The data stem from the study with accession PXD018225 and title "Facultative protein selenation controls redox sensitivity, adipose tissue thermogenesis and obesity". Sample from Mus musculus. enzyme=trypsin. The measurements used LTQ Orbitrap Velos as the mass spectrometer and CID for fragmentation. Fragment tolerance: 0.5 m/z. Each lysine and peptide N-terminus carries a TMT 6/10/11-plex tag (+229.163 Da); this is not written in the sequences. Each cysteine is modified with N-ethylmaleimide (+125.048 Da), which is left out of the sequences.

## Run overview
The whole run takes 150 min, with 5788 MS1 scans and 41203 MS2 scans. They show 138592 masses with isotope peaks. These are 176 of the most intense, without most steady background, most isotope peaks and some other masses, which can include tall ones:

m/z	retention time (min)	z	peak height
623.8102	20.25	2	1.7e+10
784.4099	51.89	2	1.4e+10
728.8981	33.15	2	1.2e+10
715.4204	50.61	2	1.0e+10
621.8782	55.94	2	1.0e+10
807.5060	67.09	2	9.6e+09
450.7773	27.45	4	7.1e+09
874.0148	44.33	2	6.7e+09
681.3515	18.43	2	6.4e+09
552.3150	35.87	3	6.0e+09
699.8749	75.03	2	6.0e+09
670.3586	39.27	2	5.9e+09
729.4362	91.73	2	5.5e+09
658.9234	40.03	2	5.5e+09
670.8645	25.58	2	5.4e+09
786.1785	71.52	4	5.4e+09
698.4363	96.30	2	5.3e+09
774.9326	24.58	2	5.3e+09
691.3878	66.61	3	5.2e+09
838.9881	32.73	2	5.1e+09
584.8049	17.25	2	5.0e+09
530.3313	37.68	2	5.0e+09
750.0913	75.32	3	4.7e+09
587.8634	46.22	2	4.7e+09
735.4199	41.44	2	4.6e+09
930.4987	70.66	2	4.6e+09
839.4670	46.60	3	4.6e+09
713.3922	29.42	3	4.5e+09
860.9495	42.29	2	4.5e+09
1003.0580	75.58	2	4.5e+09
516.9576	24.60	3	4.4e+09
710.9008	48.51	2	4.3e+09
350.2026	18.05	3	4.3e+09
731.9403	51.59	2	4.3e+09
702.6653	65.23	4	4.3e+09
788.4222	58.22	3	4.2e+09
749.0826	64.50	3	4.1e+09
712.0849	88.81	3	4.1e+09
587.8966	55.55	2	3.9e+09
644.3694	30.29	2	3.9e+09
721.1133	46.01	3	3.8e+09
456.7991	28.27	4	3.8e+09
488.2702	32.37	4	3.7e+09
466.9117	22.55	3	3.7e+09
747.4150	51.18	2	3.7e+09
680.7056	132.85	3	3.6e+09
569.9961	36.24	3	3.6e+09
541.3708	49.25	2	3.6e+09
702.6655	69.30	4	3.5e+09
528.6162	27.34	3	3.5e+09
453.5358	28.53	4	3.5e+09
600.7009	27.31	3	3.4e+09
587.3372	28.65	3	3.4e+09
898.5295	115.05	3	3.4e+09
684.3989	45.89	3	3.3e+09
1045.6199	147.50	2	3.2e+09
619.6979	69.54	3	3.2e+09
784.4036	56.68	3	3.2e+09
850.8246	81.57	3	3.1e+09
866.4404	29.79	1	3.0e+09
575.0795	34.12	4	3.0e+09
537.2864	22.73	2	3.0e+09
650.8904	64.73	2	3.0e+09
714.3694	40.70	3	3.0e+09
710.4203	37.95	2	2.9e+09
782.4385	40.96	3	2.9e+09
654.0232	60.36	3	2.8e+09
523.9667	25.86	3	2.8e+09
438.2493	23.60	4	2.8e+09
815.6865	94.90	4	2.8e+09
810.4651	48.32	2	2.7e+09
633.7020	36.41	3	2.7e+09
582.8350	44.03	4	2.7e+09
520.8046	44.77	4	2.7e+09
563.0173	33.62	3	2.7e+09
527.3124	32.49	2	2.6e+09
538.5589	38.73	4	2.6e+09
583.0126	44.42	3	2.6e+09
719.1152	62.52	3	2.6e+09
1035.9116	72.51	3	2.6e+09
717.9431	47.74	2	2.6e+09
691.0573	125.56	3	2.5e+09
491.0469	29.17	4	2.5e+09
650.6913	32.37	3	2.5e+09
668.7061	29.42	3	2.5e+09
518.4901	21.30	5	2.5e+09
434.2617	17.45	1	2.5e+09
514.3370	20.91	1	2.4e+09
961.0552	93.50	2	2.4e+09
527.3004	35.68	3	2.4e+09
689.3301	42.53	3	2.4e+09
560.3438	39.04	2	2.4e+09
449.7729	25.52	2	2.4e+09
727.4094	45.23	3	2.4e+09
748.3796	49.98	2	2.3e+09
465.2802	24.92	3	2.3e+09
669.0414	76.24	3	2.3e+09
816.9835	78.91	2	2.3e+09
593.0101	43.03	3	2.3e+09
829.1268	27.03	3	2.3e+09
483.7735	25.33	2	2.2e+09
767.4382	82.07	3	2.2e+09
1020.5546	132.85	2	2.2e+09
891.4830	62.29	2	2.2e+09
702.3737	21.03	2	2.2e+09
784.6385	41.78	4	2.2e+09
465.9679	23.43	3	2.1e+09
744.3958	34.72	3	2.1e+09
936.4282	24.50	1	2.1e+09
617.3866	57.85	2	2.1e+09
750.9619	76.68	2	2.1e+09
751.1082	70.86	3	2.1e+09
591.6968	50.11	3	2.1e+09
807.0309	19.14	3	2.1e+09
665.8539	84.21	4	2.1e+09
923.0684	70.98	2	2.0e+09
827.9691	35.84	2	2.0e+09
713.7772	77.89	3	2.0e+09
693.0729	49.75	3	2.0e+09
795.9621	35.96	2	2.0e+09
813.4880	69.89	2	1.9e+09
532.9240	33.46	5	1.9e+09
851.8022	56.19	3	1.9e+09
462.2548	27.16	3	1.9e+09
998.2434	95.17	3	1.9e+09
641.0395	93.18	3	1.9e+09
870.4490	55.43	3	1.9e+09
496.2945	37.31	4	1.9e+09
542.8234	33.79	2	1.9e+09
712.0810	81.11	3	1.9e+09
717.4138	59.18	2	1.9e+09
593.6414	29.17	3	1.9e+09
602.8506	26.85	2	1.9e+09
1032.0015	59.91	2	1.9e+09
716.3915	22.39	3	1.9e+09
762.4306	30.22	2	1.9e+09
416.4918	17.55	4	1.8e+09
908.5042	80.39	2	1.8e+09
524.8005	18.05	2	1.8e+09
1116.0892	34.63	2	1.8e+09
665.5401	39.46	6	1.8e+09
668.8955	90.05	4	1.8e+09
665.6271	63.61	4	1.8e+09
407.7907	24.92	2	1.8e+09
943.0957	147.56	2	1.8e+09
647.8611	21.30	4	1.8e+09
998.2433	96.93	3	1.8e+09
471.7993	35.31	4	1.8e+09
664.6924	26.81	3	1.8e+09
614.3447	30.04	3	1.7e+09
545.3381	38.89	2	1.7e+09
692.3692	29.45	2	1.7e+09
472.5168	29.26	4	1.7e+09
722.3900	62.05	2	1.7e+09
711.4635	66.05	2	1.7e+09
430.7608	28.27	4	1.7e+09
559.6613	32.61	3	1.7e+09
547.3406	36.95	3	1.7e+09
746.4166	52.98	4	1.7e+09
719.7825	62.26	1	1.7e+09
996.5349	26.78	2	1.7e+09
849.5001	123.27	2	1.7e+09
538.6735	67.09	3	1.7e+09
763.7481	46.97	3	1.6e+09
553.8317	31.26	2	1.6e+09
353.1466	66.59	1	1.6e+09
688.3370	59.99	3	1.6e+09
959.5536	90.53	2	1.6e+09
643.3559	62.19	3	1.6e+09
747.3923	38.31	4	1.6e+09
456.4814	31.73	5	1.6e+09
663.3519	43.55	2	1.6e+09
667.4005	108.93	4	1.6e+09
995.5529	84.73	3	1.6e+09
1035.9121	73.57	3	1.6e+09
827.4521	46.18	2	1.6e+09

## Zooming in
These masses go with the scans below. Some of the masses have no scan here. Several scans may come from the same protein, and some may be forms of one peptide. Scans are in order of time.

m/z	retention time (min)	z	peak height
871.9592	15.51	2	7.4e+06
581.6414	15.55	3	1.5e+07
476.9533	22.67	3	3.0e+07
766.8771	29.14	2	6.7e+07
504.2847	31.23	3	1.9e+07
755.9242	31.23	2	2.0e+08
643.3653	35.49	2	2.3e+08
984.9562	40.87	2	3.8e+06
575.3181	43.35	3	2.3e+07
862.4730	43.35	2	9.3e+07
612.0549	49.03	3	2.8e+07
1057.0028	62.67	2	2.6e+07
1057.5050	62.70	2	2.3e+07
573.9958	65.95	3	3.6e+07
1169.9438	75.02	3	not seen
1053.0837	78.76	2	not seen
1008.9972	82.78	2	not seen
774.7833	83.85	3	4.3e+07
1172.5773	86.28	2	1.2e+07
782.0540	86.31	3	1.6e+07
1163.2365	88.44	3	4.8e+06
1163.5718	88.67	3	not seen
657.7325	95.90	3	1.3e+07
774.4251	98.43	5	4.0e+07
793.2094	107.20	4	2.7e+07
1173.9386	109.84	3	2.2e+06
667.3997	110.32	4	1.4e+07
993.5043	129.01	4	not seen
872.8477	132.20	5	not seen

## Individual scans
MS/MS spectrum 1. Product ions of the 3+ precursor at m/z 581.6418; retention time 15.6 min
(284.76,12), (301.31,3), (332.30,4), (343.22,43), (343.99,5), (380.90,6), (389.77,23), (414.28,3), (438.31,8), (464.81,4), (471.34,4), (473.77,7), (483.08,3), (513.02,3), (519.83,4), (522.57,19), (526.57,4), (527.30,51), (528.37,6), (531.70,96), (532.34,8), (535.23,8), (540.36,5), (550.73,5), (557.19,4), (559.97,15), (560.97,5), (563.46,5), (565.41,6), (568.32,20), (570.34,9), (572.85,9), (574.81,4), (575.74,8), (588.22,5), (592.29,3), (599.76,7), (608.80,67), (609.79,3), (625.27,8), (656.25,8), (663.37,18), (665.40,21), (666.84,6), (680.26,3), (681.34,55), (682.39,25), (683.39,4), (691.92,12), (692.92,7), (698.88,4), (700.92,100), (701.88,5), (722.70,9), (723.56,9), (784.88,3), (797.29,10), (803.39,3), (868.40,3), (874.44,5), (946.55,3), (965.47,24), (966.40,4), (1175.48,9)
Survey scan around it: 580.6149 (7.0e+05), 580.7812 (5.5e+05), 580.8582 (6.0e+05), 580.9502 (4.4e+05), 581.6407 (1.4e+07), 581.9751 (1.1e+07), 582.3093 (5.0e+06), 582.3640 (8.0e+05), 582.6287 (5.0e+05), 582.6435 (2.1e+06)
Annotated peaks:
343.22: y3
414.28: y4
471.34: y5
568.32: y6
284.76: y6^2
625.27: y7
797.29: y9
868.40: y10
965.47: y11
608.80: y14^2
301.31: b1
527.30: b3
681.34: b5
389.77: b6^2
946.55: b8
473.77: b8^2
559.97: b10^2
1175.48: b11
665.40: b13^2
700.92: b14^2
784.88: b16^2
663.37: b5-18
691.92: b14-18^2
531.70: y12^2 or b9^2
575.74: p-18^3
528.37: b3 M+1
966.40: y11 M+1
Peptide: APEPGPPADGGPGAPAR (0.99)

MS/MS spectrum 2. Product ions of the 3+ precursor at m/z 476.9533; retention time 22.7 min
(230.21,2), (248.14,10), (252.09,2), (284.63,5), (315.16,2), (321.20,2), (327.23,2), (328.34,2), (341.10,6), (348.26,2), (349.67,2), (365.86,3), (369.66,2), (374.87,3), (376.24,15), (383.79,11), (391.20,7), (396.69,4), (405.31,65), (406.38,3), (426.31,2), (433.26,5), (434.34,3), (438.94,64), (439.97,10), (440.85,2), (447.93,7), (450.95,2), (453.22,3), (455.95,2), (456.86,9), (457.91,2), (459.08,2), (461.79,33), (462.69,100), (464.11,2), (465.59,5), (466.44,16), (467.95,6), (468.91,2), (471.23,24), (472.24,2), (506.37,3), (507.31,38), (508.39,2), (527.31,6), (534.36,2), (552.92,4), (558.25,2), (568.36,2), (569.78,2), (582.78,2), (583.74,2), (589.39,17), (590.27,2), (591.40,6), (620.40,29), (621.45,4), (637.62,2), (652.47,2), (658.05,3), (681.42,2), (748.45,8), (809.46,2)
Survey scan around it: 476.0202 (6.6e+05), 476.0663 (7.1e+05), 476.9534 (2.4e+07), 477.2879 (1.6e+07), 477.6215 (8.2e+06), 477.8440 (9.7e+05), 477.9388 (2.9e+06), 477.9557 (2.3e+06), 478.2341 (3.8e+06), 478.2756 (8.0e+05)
Annotated peaks:
376.24: y1
507.31: y2
462.69: y6^2
506.37: b2
461.79: b6^2
527.31: b7^2
620.40: y3-18
471.23: p-18^3
508.39: y2 M+1
621.45: y3-18 M+1
Peptide: YIAITMMK (0.45)

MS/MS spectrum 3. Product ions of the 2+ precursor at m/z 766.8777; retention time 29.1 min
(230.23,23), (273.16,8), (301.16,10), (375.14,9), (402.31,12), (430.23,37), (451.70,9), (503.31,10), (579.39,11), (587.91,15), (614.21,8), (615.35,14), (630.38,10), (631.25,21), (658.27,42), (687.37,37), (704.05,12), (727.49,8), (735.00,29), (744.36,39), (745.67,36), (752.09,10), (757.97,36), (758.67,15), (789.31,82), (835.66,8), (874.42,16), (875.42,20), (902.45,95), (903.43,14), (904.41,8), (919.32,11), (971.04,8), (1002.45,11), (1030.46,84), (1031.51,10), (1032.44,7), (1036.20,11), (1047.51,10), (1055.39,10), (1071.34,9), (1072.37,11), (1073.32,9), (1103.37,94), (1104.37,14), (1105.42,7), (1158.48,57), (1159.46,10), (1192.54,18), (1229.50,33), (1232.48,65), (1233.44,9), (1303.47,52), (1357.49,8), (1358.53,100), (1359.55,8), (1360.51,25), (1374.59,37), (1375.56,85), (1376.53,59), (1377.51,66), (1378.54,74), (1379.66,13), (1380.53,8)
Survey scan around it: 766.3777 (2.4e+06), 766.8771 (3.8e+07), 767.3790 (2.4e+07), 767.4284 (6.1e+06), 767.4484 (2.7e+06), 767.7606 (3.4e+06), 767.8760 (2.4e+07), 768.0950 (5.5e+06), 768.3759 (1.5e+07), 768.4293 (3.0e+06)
Annotated peaks:
375.14: y3
503.31: y4
631.25: y5
744.36: y6
875.42: y7
1103.37: y8
1232.48: y9
301.16: b1
430.23: b2
658.27: b3
789.31: b4
902.45: b5
1030.46: b6
1158.48: b7
1229.50: b8
1358.53: b9
614.21: y5-17
727.49: y6-17
273.16: a1
402.31: a2
630.38: a3
874.42: a5
1002.45: a6
757.97: p-18^2
903.43: b5 M+1
1031.51: b6 M+1
1104.37: y8 M+1
1159.46: b7 M+1
1233.44: y9 M+1
1359.55: b9 M+1
Peptide: AECMLQQAER (0.99)

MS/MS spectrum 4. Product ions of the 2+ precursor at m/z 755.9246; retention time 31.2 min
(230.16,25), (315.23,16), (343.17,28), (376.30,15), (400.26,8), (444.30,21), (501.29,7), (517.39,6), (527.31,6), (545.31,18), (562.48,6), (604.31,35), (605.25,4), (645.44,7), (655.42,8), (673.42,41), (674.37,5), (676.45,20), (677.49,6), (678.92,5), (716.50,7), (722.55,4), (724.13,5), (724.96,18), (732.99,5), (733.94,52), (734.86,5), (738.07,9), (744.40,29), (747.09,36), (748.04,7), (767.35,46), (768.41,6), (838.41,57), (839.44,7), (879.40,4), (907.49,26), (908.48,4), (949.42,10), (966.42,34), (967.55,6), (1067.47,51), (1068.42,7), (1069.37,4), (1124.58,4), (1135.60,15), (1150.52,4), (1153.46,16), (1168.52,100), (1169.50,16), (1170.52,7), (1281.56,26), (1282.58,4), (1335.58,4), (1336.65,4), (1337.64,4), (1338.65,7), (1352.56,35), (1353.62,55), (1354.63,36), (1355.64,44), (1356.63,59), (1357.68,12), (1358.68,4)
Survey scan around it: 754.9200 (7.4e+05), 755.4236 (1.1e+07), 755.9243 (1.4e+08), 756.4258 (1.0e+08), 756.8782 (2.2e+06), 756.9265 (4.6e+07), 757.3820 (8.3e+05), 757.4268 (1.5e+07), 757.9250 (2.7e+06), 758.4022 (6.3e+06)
Annotated peaks:
376.30: y1
604.31: y2
767.35: y3
838.41: y4
966.42: y5
1067.47: y6
1168.52: y7
343.17: b1
444.30: b2
545.31: b3
673.42: b4
744.40: b5
907.49: b6
1135.60: b7
949.42: y5-17
1150.52: y7-18
527.31: b3-18
655.42: b4-18
315.23: a1
517.39: a3
645.44: a4
716.50: a5
879.40: a6
747.09: p-18^2
605.25: y2 M+1
674.37: b4 M+1
768.41: y3 M+1
839.44: y4 M+1
908.48: b6 M+1
967.55: y5 M+1
1068.42: y6 M+1
1169.50: y7 M+1
Peptide: LTTQAYCK (0.99)

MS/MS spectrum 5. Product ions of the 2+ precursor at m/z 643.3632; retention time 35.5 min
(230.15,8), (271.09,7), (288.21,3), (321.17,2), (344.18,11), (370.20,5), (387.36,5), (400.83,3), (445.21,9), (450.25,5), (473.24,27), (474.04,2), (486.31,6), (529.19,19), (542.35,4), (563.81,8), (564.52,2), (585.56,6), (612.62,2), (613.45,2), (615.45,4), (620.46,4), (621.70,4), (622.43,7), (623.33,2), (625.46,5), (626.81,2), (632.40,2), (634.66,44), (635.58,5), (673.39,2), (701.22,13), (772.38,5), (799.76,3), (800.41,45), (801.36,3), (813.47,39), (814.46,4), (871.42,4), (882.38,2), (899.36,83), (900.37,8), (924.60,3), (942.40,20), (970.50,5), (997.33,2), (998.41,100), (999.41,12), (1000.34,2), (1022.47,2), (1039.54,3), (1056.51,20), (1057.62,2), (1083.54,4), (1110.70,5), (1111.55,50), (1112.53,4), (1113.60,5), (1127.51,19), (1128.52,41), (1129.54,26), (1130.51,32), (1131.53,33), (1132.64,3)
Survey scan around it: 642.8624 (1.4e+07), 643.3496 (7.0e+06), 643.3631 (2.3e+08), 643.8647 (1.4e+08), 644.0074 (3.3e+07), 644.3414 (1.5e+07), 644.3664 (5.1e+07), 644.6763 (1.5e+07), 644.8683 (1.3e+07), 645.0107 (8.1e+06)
Annotated peaks:
288.21: y2
387.36: y3
486.31: y4
585.56: y5
813.47: y6
942.40: y7
344.18: b1
473.24: b2
701.22: b3
800.41: b4
899.36: b5
998.41: b6
1111.55: b7
271.09: y2-17
370.20: y3-17
924.60: y7-18
882.38: b5-17
445.21: a2
673.39: a3
772.38: a4
871.42: a5
970.50: a6
1083.54: a7
634.66: p-18^2
801.36: b4 M+1
814.46: y6 M+1
900.37: b5 M+1
999.41: b6 M+1
1112.53: b7 M+1
Peptide: NECVVVIR (0.99)

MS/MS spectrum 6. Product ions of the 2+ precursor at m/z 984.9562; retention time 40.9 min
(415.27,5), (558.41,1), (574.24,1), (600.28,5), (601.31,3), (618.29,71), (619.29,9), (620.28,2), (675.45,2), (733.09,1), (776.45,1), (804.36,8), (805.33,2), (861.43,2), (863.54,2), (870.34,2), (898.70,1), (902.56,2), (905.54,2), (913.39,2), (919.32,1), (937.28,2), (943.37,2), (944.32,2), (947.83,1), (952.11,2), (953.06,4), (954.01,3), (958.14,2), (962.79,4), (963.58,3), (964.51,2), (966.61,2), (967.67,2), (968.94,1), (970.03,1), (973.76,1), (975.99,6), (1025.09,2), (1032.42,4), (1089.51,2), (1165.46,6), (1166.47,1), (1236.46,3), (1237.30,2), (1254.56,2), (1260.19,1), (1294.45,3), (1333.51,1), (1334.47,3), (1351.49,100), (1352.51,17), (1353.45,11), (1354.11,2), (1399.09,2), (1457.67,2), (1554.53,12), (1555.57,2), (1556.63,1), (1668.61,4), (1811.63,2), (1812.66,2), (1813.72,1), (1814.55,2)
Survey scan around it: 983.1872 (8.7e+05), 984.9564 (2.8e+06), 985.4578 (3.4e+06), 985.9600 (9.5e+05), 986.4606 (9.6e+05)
Annotated peaks:
618.29: y6
937.28: y9
1165.46: y10
1294.45: y11
1554.53: y13
1668.61: y14
415.27: b2
675.45: b4
804.36: b5
1032.42: b6
1236.46: b8
1351.49: b9
600.28: y6-18
1333.51: b9-18
1334.47: b9-17
975.99: p-18^2
619.29: y6 M+1
805.33: b5 M+1
1166.47: y10 M+1
1237.30: b8 M+1
1352.51: b9 M+1
1555.57: y13 M+1
Peptide: ANPYECGFDPTSSAR (0.99)

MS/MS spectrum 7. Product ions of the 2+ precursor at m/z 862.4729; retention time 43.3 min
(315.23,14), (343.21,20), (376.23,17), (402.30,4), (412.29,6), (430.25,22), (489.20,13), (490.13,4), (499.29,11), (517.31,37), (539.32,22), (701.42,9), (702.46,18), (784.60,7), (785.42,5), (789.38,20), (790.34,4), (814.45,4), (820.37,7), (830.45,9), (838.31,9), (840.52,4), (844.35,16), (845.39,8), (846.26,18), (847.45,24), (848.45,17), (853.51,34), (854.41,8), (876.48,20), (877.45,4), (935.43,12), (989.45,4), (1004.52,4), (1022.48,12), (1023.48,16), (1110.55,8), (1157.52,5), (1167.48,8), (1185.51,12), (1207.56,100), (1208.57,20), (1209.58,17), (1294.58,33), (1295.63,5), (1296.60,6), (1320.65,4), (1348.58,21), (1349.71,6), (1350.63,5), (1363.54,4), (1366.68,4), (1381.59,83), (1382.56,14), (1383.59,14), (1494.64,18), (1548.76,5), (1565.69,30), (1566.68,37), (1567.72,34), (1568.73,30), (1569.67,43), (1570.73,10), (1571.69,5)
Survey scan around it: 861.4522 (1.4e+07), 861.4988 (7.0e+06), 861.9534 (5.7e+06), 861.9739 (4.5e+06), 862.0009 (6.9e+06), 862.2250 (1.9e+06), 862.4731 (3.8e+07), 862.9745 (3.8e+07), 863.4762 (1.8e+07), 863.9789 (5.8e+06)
Annotated peaks:
376.23: y1
539.32: y2
702.46: y3
789.38: y4
876.48: y5
1023.48: y6
1110.55: y7
1207.56: y8
1294.58: y9
1381.59: y10
343.21: b1
430.25: b2
517.31: b3
701.42: b5
848.45: b6
935.43: b7
1022.48: b8
1185.51: b9
1348.58: b10
1363.54: y10-18
412.29: b2-18
499.29: b3-18
830.45: b6-18
1004.52: b8-18
1167.48: b9-18
315.23: a1
402.30: a2
489.20: a3
820.37: a6
1157.52: a9
1320.65: a10
853.51: p-18^2
790.34: y4 M+1
877.45: y5 M+1
1208.57: y8 M+1
1295.63: y9 M+1
1349.71: b10 M+1
1382.56: y10 M+1
Peptide: ISSPSFSSYYK (0.99)

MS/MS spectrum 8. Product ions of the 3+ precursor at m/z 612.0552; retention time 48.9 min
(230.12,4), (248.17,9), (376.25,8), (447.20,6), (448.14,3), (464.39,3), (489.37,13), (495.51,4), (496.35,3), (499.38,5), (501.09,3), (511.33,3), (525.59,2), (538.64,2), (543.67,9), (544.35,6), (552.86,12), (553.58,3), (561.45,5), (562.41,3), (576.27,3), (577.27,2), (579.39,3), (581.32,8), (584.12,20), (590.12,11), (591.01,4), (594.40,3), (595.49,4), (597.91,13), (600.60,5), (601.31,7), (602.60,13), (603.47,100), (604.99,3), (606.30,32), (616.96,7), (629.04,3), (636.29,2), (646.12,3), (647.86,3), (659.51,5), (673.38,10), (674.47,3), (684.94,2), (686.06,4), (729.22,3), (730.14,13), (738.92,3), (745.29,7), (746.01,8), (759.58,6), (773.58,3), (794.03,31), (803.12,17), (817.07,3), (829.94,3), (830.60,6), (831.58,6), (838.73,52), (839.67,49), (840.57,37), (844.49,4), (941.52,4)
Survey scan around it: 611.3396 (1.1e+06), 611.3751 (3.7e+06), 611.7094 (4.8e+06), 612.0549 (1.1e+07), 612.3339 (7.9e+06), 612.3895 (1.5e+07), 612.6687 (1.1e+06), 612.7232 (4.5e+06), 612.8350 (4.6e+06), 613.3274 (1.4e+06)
Annotated peaks:
376.25: y1
489.37: y2
602.60: y3
746.01: y9^2
581.32: b6^2
616.96: b7^2
730.14: b9^2
544.35: a3
673.38: y4 or b8^2
606.30: p-18^3
Peptide: NIDMTKALLK (0.55)

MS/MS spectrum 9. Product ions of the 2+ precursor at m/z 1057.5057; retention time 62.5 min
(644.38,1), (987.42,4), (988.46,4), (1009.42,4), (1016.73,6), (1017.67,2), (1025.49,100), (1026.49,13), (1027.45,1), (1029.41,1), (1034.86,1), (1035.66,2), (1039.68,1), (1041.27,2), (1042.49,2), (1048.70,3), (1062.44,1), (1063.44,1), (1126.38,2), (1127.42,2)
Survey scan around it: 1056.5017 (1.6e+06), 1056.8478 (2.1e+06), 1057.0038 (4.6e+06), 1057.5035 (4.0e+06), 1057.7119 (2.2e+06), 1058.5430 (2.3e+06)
Annotated peaks:
987.42: y7
Peptide: M(ox)TNGFSGADLTEICQR selected as M+1 (0.60)

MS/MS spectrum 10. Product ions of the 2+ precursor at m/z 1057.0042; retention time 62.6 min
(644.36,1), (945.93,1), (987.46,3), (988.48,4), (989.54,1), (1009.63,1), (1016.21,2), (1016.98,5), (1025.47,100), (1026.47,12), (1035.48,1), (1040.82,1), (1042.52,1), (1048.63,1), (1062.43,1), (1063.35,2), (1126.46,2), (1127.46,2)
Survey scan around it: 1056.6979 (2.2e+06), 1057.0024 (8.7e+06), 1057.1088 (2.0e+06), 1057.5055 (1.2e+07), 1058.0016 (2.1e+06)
Annotated peaks:
987.46: y7
Peptide: M(ox)TNGFSGADLTEICQR (0.60)

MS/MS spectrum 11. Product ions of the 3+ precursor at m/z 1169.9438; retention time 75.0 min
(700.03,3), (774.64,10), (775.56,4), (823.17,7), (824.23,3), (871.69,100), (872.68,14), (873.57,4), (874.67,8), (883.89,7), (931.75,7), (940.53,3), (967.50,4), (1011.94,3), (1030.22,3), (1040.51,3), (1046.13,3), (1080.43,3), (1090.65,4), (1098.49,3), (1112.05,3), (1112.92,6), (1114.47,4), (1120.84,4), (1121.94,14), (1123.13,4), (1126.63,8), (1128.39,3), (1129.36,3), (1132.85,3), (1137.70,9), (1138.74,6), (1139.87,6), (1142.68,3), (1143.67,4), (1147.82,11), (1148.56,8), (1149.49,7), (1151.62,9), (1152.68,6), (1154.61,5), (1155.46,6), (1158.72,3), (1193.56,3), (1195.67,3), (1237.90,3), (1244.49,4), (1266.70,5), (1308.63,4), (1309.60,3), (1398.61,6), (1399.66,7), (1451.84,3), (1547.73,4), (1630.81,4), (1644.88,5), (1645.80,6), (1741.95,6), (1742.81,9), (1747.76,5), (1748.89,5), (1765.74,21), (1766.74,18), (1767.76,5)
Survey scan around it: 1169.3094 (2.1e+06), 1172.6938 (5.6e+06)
Annotated peaks:
1266.70: y9
1547.73: y12
774.64: y12^2
1644.88: y13
823.17: y13^2
1741.95: y14
871.69: y14^2
967.50: b6
1080.43: b7
1193.56: b8
1308.63: b9
1765.74: b13
1151.62: y8-18
1309.60: b9 M+1
1645.80: y13 M+1
1766.74: b13 M+1
Peptide: HEDEQVLLDQNSQPPPPSPFSVQAFNK selected as M+1 (0.90)

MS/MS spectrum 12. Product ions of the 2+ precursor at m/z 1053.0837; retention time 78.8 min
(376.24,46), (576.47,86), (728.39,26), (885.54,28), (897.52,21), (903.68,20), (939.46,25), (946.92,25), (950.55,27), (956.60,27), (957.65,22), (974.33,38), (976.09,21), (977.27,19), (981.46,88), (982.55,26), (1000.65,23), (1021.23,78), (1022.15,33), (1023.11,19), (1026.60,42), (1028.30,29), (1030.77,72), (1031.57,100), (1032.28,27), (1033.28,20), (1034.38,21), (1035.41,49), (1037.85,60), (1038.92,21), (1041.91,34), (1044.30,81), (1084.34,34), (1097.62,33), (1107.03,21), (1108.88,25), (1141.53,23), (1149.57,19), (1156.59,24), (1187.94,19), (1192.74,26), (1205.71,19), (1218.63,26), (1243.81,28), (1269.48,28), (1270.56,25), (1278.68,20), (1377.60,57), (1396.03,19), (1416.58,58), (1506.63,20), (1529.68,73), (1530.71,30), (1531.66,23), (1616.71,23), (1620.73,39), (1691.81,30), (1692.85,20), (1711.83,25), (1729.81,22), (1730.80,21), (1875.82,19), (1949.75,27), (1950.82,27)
Annotated peaks:
376.24: y1
576.47: y3
950.55: y6
1149.57: y8
1377.60: y9
1506.63: y10
1620.73: y11
1691.81: y12
728.39: b5
1084.34: b7
1269.48: b9
1416.58: b10
1529.68: b11
1616.71: b12
1729.81: b13
939.46: b6-17
1711.83: b13-18
1044.30: p-18^2
1270.56: b9 M+1
1530.71: b11 M+1
1692.85: y12 M+1
1730.80: b13 M+1
Peptide: AIANECQANFISIK (0.99)

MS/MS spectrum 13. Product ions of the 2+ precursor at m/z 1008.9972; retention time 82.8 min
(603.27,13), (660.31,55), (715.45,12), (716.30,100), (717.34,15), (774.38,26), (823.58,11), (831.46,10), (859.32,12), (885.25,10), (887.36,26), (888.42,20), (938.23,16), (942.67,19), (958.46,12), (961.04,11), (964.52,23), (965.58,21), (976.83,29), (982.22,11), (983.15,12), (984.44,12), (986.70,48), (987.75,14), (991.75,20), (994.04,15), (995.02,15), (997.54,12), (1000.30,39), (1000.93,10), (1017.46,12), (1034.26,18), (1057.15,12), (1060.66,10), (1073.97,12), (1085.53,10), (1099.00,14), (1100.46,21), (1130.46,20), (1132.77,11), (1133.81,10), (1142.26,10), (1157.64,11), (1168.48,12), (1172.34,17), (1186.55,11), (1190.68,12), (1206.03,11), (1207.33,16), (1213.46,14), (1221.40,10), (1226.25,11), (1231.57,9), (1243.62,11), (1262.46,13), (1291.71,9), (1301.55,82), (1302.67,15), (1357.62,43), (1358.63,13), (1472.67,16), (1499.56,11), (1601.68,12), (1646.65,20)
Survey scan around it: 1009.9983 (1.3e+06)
Annotated peaks:
716.30: y6
831.46: y7
1017.46: y8
1130.46: y9
1243.62: y10
1357.62: y11
1472.67: y12
1601.68: y13
660.31: b3
774.38: b4
887.36: b5
1186.55: b7
1301.55: b8
1168.48: b7-18
859.32: a5
717.34: y6 M+1
1302.67: b8 M+1
1358.63: y11 M+1
Peptide: WEDNIIWDAQNMPR (0.99)

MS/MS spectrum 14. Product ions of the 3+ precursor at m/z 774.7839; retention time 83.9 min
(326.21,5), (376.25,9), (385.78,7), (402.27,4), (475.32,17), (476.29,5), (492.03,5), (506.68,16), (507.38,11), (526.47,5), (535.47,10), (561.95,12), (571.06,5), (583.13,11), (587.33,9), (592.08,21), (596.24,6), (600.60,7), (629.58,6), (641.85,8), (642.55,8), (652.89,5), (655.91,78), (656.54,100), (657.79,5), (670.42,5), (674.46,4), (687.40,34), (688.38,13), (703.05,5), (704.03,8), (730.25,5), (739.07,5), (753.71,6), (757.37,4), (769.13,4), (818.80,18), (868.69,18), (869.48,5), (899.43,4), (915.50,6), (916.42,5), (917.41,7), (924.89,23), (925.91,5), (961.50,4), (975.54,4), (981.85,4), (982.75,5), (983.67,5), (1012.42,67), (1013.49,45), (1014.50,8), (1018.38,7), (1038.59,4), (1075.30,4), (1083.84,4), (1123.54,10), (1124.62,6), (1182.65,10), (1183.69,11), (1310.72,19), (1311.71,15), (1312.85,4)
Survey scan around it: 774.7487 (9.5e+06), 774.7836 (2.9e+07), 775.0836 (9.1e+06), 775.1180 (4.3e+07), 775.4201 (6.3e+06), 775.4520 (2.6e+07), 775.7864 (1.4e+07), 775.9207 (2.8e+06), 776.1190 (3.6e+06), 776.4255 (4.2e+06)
Annotated peaks:
376.25: y1
475.32: y2
687.40: y4
915.50: y5
1012.42: y6
506.68: y6^2
385.78: b5^2
982.75: b7
492.03: b7^2
535.47: b8^2
1182.65: b9
592.08: b9^2
1310.72: b10
655.91: b10^2
818.80: b12^2
924.89: b14^2
670.42: y4-17
1123.54: y7-17
583.13: b9-18^2
476.29: y2 M+1
688.38: y4 M+1
1013.49: y6 M+1
1124.62: y7-17 M+1
1311.71: b10 M+1
Peptide: VRLGDVISIQPCPDVK (0.99)

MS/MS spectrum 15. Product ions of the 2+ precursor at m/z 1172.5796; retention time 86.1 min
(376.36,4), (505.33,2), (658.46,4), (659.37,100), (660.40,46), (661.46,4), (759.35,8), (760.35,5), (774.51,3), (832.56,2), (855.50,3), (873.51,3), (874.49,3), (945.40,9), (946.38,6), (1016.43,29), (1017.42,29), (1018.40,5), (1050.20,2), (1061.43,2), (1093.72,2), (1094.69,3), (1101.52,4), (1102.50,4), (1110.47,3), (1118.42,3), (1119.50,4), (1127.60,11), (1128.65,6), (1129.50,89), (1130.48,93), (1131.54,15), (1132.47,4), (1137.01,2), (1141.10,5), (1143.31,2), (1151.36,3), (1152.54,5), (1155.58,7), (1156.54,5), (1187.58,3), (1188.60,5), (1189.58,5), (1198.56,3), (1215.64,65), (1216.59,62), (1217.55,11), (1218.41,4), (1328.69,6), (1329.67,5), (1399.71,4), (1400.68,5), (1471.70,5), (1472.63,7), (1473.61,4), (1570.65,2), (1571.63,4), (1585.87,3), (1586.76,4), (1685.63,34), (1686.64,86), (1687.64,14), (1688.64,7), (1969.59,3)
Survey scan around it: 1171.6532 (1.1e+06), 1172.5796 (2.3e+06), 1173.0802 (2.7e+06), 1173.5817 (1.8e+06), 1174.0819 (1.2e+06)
Annotated peaks:
376.36: y1
505.33: y2
659.37: y4
774.51: y5
873.51: y6
1061.43: y8
1118.42: y9
1215.64: y10
1328.69: y11
1399.71: y12
1585.87: y13
759.35: b4
945.40: b5
1016.43: b6
1129.50: b7
1471.70: b11
1570.65: b12
1685.63: b13
855.50: y6-18
660.40: y4 M+1
760.35: b4 M+1
946.38: b5 M+1
1216.59: y10 M+1
1329.67: y11 M+1
Peptide: DCGEWAIPGGMVDPGEK (0.99)

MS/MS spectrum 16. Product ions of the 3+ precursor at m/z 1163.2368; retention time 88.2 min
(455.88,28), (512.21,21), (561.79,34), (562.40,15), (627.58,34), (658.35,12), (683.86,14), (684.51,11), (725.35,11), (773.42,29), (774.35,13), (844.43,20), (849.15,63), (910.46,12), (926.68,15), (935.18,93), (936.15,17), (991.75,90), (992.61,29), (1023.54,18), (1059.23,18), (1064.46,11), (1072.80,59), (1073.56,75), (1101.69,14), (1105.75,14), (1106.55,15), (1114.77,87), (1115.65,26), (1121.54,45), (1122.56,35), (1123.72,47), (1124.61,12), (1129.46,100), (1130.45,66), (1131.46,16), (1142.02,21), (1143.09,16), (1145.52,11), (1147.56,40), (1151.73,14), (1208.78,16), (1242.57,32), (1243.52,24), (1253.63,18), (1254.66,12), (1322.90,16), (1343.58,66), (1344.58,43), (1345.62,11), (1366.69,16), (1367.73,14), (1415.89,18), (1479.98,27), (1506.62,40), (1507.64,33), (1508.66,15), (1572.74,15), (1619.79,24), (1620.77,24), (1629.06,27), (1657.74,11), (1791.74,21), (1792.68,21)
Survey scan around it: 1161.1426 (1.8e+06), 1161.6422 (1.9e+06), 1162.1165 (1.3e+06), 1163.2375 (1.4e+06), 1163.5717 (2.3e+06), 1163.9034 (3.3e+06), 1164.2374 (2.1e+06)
Annotated peaks:
844.43: y8
1129.46: y10
1242.57: y11
1343.58: y12
1506.62: y13
1619.79: y14
1791.74: y16
773.42: b6
910.46: b7
455.88: b7^2
1023.54: b8
561.79: b9^2
1253.63: b10
627.58: b10^2
1366.69: b11
683.86: b11^2
849.15: b14^2
935.18: b16^2
991.75: b17^2
1072.80: b18^2
1123.72: b19^2
1208.78: b21^2
1322.90: b22^2
1479.98: b25^2
1629.06: b28^2
1657.74: b29^2
512.21: y5-18 or b8^2
658.35: y6 or b5
1064.46: b18-17^2 or b18-18^2
1415.89: y25^2 or b24^2
774.35: b6 M+1
1130.45: y10 M+1
1243.52: y11 M+1
1254.66: b10 M+1
1344.58: y12 M+1
1367.73: b11 M+1
1507.64: y13 M+1
1620.77: y14 M+1
1792.68: y16 M+1
Peptide: VASGNDHLVMLTNDGDLYTLGCGEQGQLGR (0.99)

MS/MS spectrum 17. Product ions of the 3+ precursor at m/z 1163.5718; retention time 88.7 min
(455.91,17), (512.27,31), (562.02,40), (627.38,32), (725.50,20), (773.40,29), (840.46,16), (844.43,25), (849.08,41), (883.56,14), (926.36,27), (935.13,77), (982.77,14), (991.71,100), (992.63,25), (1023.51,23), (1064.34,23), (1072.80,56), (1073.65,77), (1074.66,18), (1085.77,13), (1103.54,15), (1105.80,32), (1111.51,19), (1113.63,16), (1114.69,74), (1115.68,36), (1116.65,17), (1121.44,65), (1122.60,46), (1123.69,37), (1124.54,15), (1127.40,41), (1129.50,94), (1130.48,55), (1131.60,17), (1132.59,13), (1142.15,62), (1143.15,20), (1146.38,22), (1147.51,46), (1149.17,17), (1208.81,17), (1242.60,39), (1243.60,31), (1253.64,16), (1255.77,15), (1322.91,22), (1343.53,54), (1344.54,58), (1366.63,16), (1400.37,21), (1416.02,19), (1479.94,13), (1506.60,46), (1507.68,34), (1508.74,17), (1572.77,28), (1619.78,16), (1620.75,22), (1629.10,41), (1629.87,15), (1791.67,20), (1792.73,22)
Annotated peaks:
844.43: y8
1129.50: y10
1242.60: y11
1343.53: y12
1506.60: y13
1619.78: y14
1791.67: y16
773.40: b6
455.91: b7^2
1023.51: b8
562.02: b9^2
1253.64: b10
627.38: b10^2
1366.63: b11
849.08: b14^2
935.13: b16^2
991.71: b17^2
1208.81: b21^2
1322.91: b22^2
1479.94: b25^2
1629.10: b28^2
1111.51: y10-18
1114.69: b19-18^2
512.27: y5-18 or b8^2
1072.80: b18^2 or y9
1416.02: y25^2 or b24^2
1130.48: y10 M+1
1243.60: y11 M+1
1507.68: y13 M+1
1792.73: y16 M+1
Peptide: VASGNDHLVMLTNDGDLYTLGCGEQGQLGR selected as M+1 (0.95)

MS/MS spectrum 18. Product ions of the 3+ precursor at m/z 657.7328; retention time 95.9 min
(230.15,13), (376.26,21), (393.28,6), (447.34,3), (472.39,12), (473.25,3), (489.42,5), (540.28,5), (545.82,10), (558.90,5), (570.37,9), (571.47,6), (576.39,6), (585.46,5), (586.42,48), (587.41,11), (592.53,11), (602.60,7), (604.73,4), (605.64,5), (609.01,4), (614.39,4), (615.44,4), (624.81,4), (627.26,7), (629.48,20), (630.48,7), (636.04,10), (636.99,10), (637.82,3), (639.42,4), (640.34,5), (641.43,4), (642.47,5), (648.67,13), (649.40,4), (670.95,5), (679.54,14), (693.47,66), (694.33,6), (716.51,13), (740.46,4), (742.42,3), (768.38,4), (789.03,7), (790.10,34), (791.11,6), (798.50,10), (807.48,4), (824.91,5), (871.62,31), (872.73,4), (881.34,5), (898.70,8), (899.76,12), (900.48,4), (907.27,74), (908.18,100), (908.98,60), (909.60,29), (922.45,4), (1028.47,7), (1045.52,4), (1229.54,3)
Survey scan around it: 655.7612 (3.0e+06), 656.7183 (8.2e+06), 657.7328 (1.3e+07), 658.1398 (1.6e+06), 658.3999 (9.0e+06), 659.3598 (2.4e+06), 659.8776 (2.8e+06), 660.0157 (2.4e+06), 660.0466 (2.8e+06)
Annotated peaks:
376.26: y1
489.42: y2
586.42: y3
545.82: y5^2
602.60: y6^2
716.51: y7^2
790.10: y8^2
393.28: b1
540.28: b2
768.38: b3
881.34: b4
1028.47: b5
693.47: b6^2
798.50: b8^2
740.46: a3
472.39: y4^2 or y2-17
587.41: y3 M+1
Peptide: YFCLFKPLK (0.99)

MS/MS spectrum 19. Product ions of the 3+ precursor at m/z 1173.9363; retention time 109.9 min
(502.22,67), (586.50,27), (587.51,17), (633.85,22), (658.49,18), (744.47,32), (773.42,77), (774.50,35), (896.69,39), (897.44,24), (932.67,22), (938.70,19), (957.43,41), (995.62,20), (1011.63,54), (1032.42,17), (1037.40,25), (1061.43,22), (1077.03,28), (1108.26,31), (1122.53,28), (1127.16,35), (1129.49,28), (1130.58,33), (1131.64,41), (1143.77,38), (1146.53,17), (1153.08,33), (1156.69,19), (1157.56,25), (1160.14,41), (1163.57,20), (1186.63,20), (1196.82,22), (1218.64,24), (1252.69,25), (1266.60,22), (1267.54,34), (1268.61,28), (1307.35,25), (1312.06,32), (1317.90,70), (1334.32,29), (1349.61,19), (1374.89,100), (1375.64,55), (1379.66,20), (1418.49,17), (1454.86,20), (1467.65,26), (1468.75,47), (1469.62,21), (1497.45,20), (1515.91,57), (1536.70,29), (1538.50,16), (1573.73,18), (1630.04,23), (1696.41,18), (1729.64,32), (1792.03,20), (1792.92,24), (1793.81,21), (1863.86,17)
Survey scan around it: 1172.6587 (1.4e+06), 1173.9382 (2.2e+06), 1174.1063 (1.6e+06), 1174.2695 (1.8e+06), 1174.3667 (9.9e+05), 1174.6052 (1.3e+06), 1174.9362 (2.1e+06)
Annotated peaks:
586.50: y3
1129.49: y7
1266.60: y8
633.85: y8^2
1379.66: y9
1792.03: y13
896.69: y13^2
658.49: b4
773.42: b5
957.43: b7
1374.89: b21^2
1467.65: b23^2
774.50: b5 M+1
1792.92: y13 M+1
Peptide: VVETDPSPYCIVAPDTVIHCEGEPIK (0.90)

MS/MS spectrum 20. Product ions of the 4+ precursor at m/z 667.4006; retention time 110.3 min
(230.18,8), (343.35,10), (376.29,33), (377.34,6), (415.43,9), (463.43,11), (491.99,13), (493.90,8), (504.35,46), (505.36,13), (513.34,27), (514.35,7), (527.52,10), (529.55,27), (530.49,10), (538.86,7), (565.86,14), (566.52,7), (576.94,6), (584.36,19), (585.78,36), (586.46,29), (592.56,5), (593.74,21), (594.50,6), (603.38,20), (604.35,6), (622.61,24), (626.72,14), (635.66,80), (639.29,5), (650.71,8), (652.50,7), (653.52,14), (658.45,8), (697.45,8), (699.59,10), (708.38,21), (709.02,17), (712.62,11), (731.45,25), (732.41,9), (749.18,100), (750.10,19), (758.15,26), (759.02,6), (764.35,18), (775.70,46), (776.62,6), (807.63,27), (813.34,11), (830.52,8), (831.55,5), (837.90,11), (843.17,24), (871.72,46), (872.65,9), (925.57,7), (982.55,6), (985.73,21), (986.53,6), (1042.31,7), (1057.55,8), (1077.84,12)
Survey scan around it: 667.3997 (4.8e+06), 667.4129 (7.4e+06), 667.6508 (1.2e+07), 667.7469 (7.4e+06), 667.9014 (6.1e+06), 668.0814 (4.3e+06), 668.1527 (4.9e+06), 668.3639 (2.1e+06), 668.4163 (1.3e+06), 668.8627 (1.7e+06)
Annotated peaks: no assignments
Peptide: no peptide assigned

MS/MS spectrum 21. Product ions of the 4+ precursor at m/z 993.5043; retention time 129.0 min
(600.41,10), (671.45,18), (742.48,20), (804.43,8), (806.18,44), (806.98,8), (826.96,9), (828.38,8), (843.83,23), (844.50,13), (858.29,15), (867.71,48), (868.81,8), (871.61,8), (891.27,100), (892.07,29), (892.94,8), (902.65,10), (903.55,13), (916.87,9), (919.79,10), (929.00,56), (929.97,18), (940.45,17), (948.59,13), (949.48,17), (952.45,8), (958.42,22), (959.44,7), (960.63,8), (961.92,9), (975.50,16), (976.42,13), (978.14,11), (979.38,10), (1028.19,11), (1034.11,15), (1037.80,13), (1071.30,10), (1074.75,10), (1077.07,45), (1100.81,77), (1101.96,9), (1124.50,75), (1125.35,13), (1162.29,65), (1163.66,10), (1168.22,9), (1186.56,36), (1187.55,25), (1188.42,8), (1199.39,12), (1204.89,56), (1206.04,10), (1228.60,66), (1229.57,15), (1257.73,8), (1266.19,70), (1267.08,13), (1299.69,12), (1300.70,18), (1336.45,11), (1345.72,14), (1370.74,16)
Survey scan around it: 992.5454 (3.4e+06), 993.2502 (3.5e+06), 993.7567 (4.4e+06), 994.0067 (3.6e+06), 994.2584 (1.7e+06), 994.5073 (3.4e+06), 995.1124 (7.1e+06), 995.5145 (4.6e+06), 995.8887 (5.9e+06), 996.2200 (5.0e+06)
Annotated peaks:
600.41: y5
671.45: y6
742.48: y7
871.61: y8
958.42: y9
1186.56: y10
1299.69: y11
1370.74: y12
949.48: y18^2
1228.60: b9
806.18: b21^3
1300.70: b23^2
867.71: b23^3
1336.45: b24^2
891.27: b24^3
929.00: b25^3
1100.81: b29^3
1124.50: b30^3
1162.29: b31^3
1204.89: b32^3
1266.19: b34^3
959.44: y9 M+1
1187.55: y10 M+1
Peptide: LADDVDLEQVANETHGHVGADLAALCSEAALQAIR selected as M+1 (0.85)

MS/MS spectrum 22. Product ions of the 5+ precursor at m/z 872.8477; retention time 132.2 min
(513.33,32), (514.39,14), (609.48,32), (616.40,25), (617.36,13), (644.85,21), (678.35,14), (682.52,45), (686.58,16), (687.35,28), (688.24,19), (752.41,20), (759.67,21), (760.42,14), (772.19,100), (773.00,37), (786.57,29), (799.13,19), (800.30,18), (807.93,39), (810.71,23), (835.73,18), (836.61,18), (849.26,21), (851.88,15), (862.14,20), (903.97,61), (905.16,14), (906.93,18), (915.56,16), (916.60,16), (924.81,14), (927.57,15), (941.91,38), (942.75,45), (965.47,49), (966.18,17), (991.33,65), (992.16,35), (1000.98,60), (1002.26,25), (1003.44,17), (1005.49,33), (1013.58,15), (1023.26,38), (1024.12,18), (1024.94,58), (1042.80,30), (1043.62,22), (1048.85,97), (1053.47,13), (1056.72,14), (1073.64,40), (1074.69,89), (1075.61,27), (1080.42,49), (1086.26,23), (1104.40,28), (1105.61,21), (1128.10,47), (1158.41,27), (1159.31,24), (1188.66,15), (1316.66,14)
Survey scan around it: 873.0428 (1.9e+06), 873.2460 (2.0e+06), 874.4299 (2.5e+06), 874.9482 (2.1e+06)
Annotated peaks: no assignments
Peptide: unidentified

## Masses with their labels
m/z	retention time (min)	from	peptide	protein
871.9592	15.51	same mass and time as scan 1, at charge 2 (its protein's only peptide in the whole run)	APEPGPPADGGPGAPAR	Snx18 (rests on one peptide)
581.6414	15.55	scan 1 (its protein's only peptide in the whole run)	APEPGPPADGGPGAPAR	Snx18 (rests on one peptide)
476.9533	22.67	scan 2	YIAITMMK (only a guess)	Mycbp2, if the peptide is right
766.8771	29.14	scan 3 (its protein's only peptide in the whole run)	AECMLQQAER	Lcp1 (rests on one peptide)
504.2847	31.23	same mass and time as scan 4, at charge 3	LTTQAYCK	Emc8
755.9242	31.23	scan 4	LTTQAYCK	Emc8
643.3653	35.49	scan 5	NECVVVIR	Eif2s1
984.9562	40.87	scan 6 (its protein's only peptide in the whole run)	ANPYECGFDPTSSAR	mt-Nd3 (rests on one peptide)
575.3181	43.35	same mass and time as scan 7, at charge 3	ISSPSFSSYYK	Dnajc15
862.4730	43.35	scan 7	ISSPSFSSYYK	Dnajc15
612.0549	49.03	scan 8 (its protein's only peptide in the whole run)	NIDMTKALLK (uncertain)	Meiosin, if the peptide is right (rests on one peptide)
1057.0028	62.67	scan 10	M(ox)TNGFSGADLTEICQR (uncertain)	Vcp, if the peptide is right
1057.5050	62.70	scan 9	M(ox)TNGFSGADLTEICQR selected as M+1 (uncertain)	Vcp, if the peptide is right
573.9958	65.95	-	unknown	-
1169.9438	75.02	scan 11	HEDEQVLLDQNSQPPPPSPFSVQAFNK selected as M+1	Mycbp2
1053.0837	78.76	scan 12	AIANECQANFISIK	Vcp
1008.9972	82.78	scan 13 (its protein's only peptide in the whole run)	WEDNIIWDAQNMPR	Taf1 (rests on one peptide)
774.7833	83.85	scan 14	VRLGDVISIQPCPDVK	Vcp
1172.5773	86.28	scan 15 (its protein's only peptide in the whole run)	DCGEWAIPGGMVDPGEK	Nudt9 (rests on one peptide)
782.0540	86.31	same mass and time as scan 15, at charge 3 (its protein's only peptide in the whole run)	DCGEWAIPGGMVDPGEK	Nudt9 (rests on one peptide)
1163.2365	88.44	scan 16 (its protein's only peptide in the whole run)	VASGNDHLVMLTNDGDLYTLGCGEQGQLGR	Rcc1 (rests on one peptide)
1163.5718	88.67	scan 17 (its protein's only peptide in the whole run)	VASGNDHLVMLTNDGDLYTLGCGEQGQLGR selected as M+1	Rcc1 (rests on one peptide)
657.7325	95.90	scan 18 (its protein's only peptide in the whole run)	YFCLFKPLK	Dnajc16 (rests on one peptide)
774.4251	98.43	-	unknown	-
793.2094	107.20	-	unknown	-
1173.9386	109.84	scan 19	VVETDPSPYCIVAPDTVIHCEGEPIK	Vcp
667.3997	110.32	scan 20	unknown	-
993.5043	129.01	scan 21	LADDVDLEQVANETHGHVGADLAALCSEAALQAIR selected as M+1	Vcp
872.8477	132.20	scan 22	unknown	-

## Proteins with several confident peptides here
- Scans 12, 14, 19 and 21: 4 peptides of Transitional endoplasmic reticulum ATPase (Vcp, Q01853). These scans cover residues 94-109, 165-190, 390-424 and 530-543 of its 806 residues. Scans 9 and 10 may belong here too.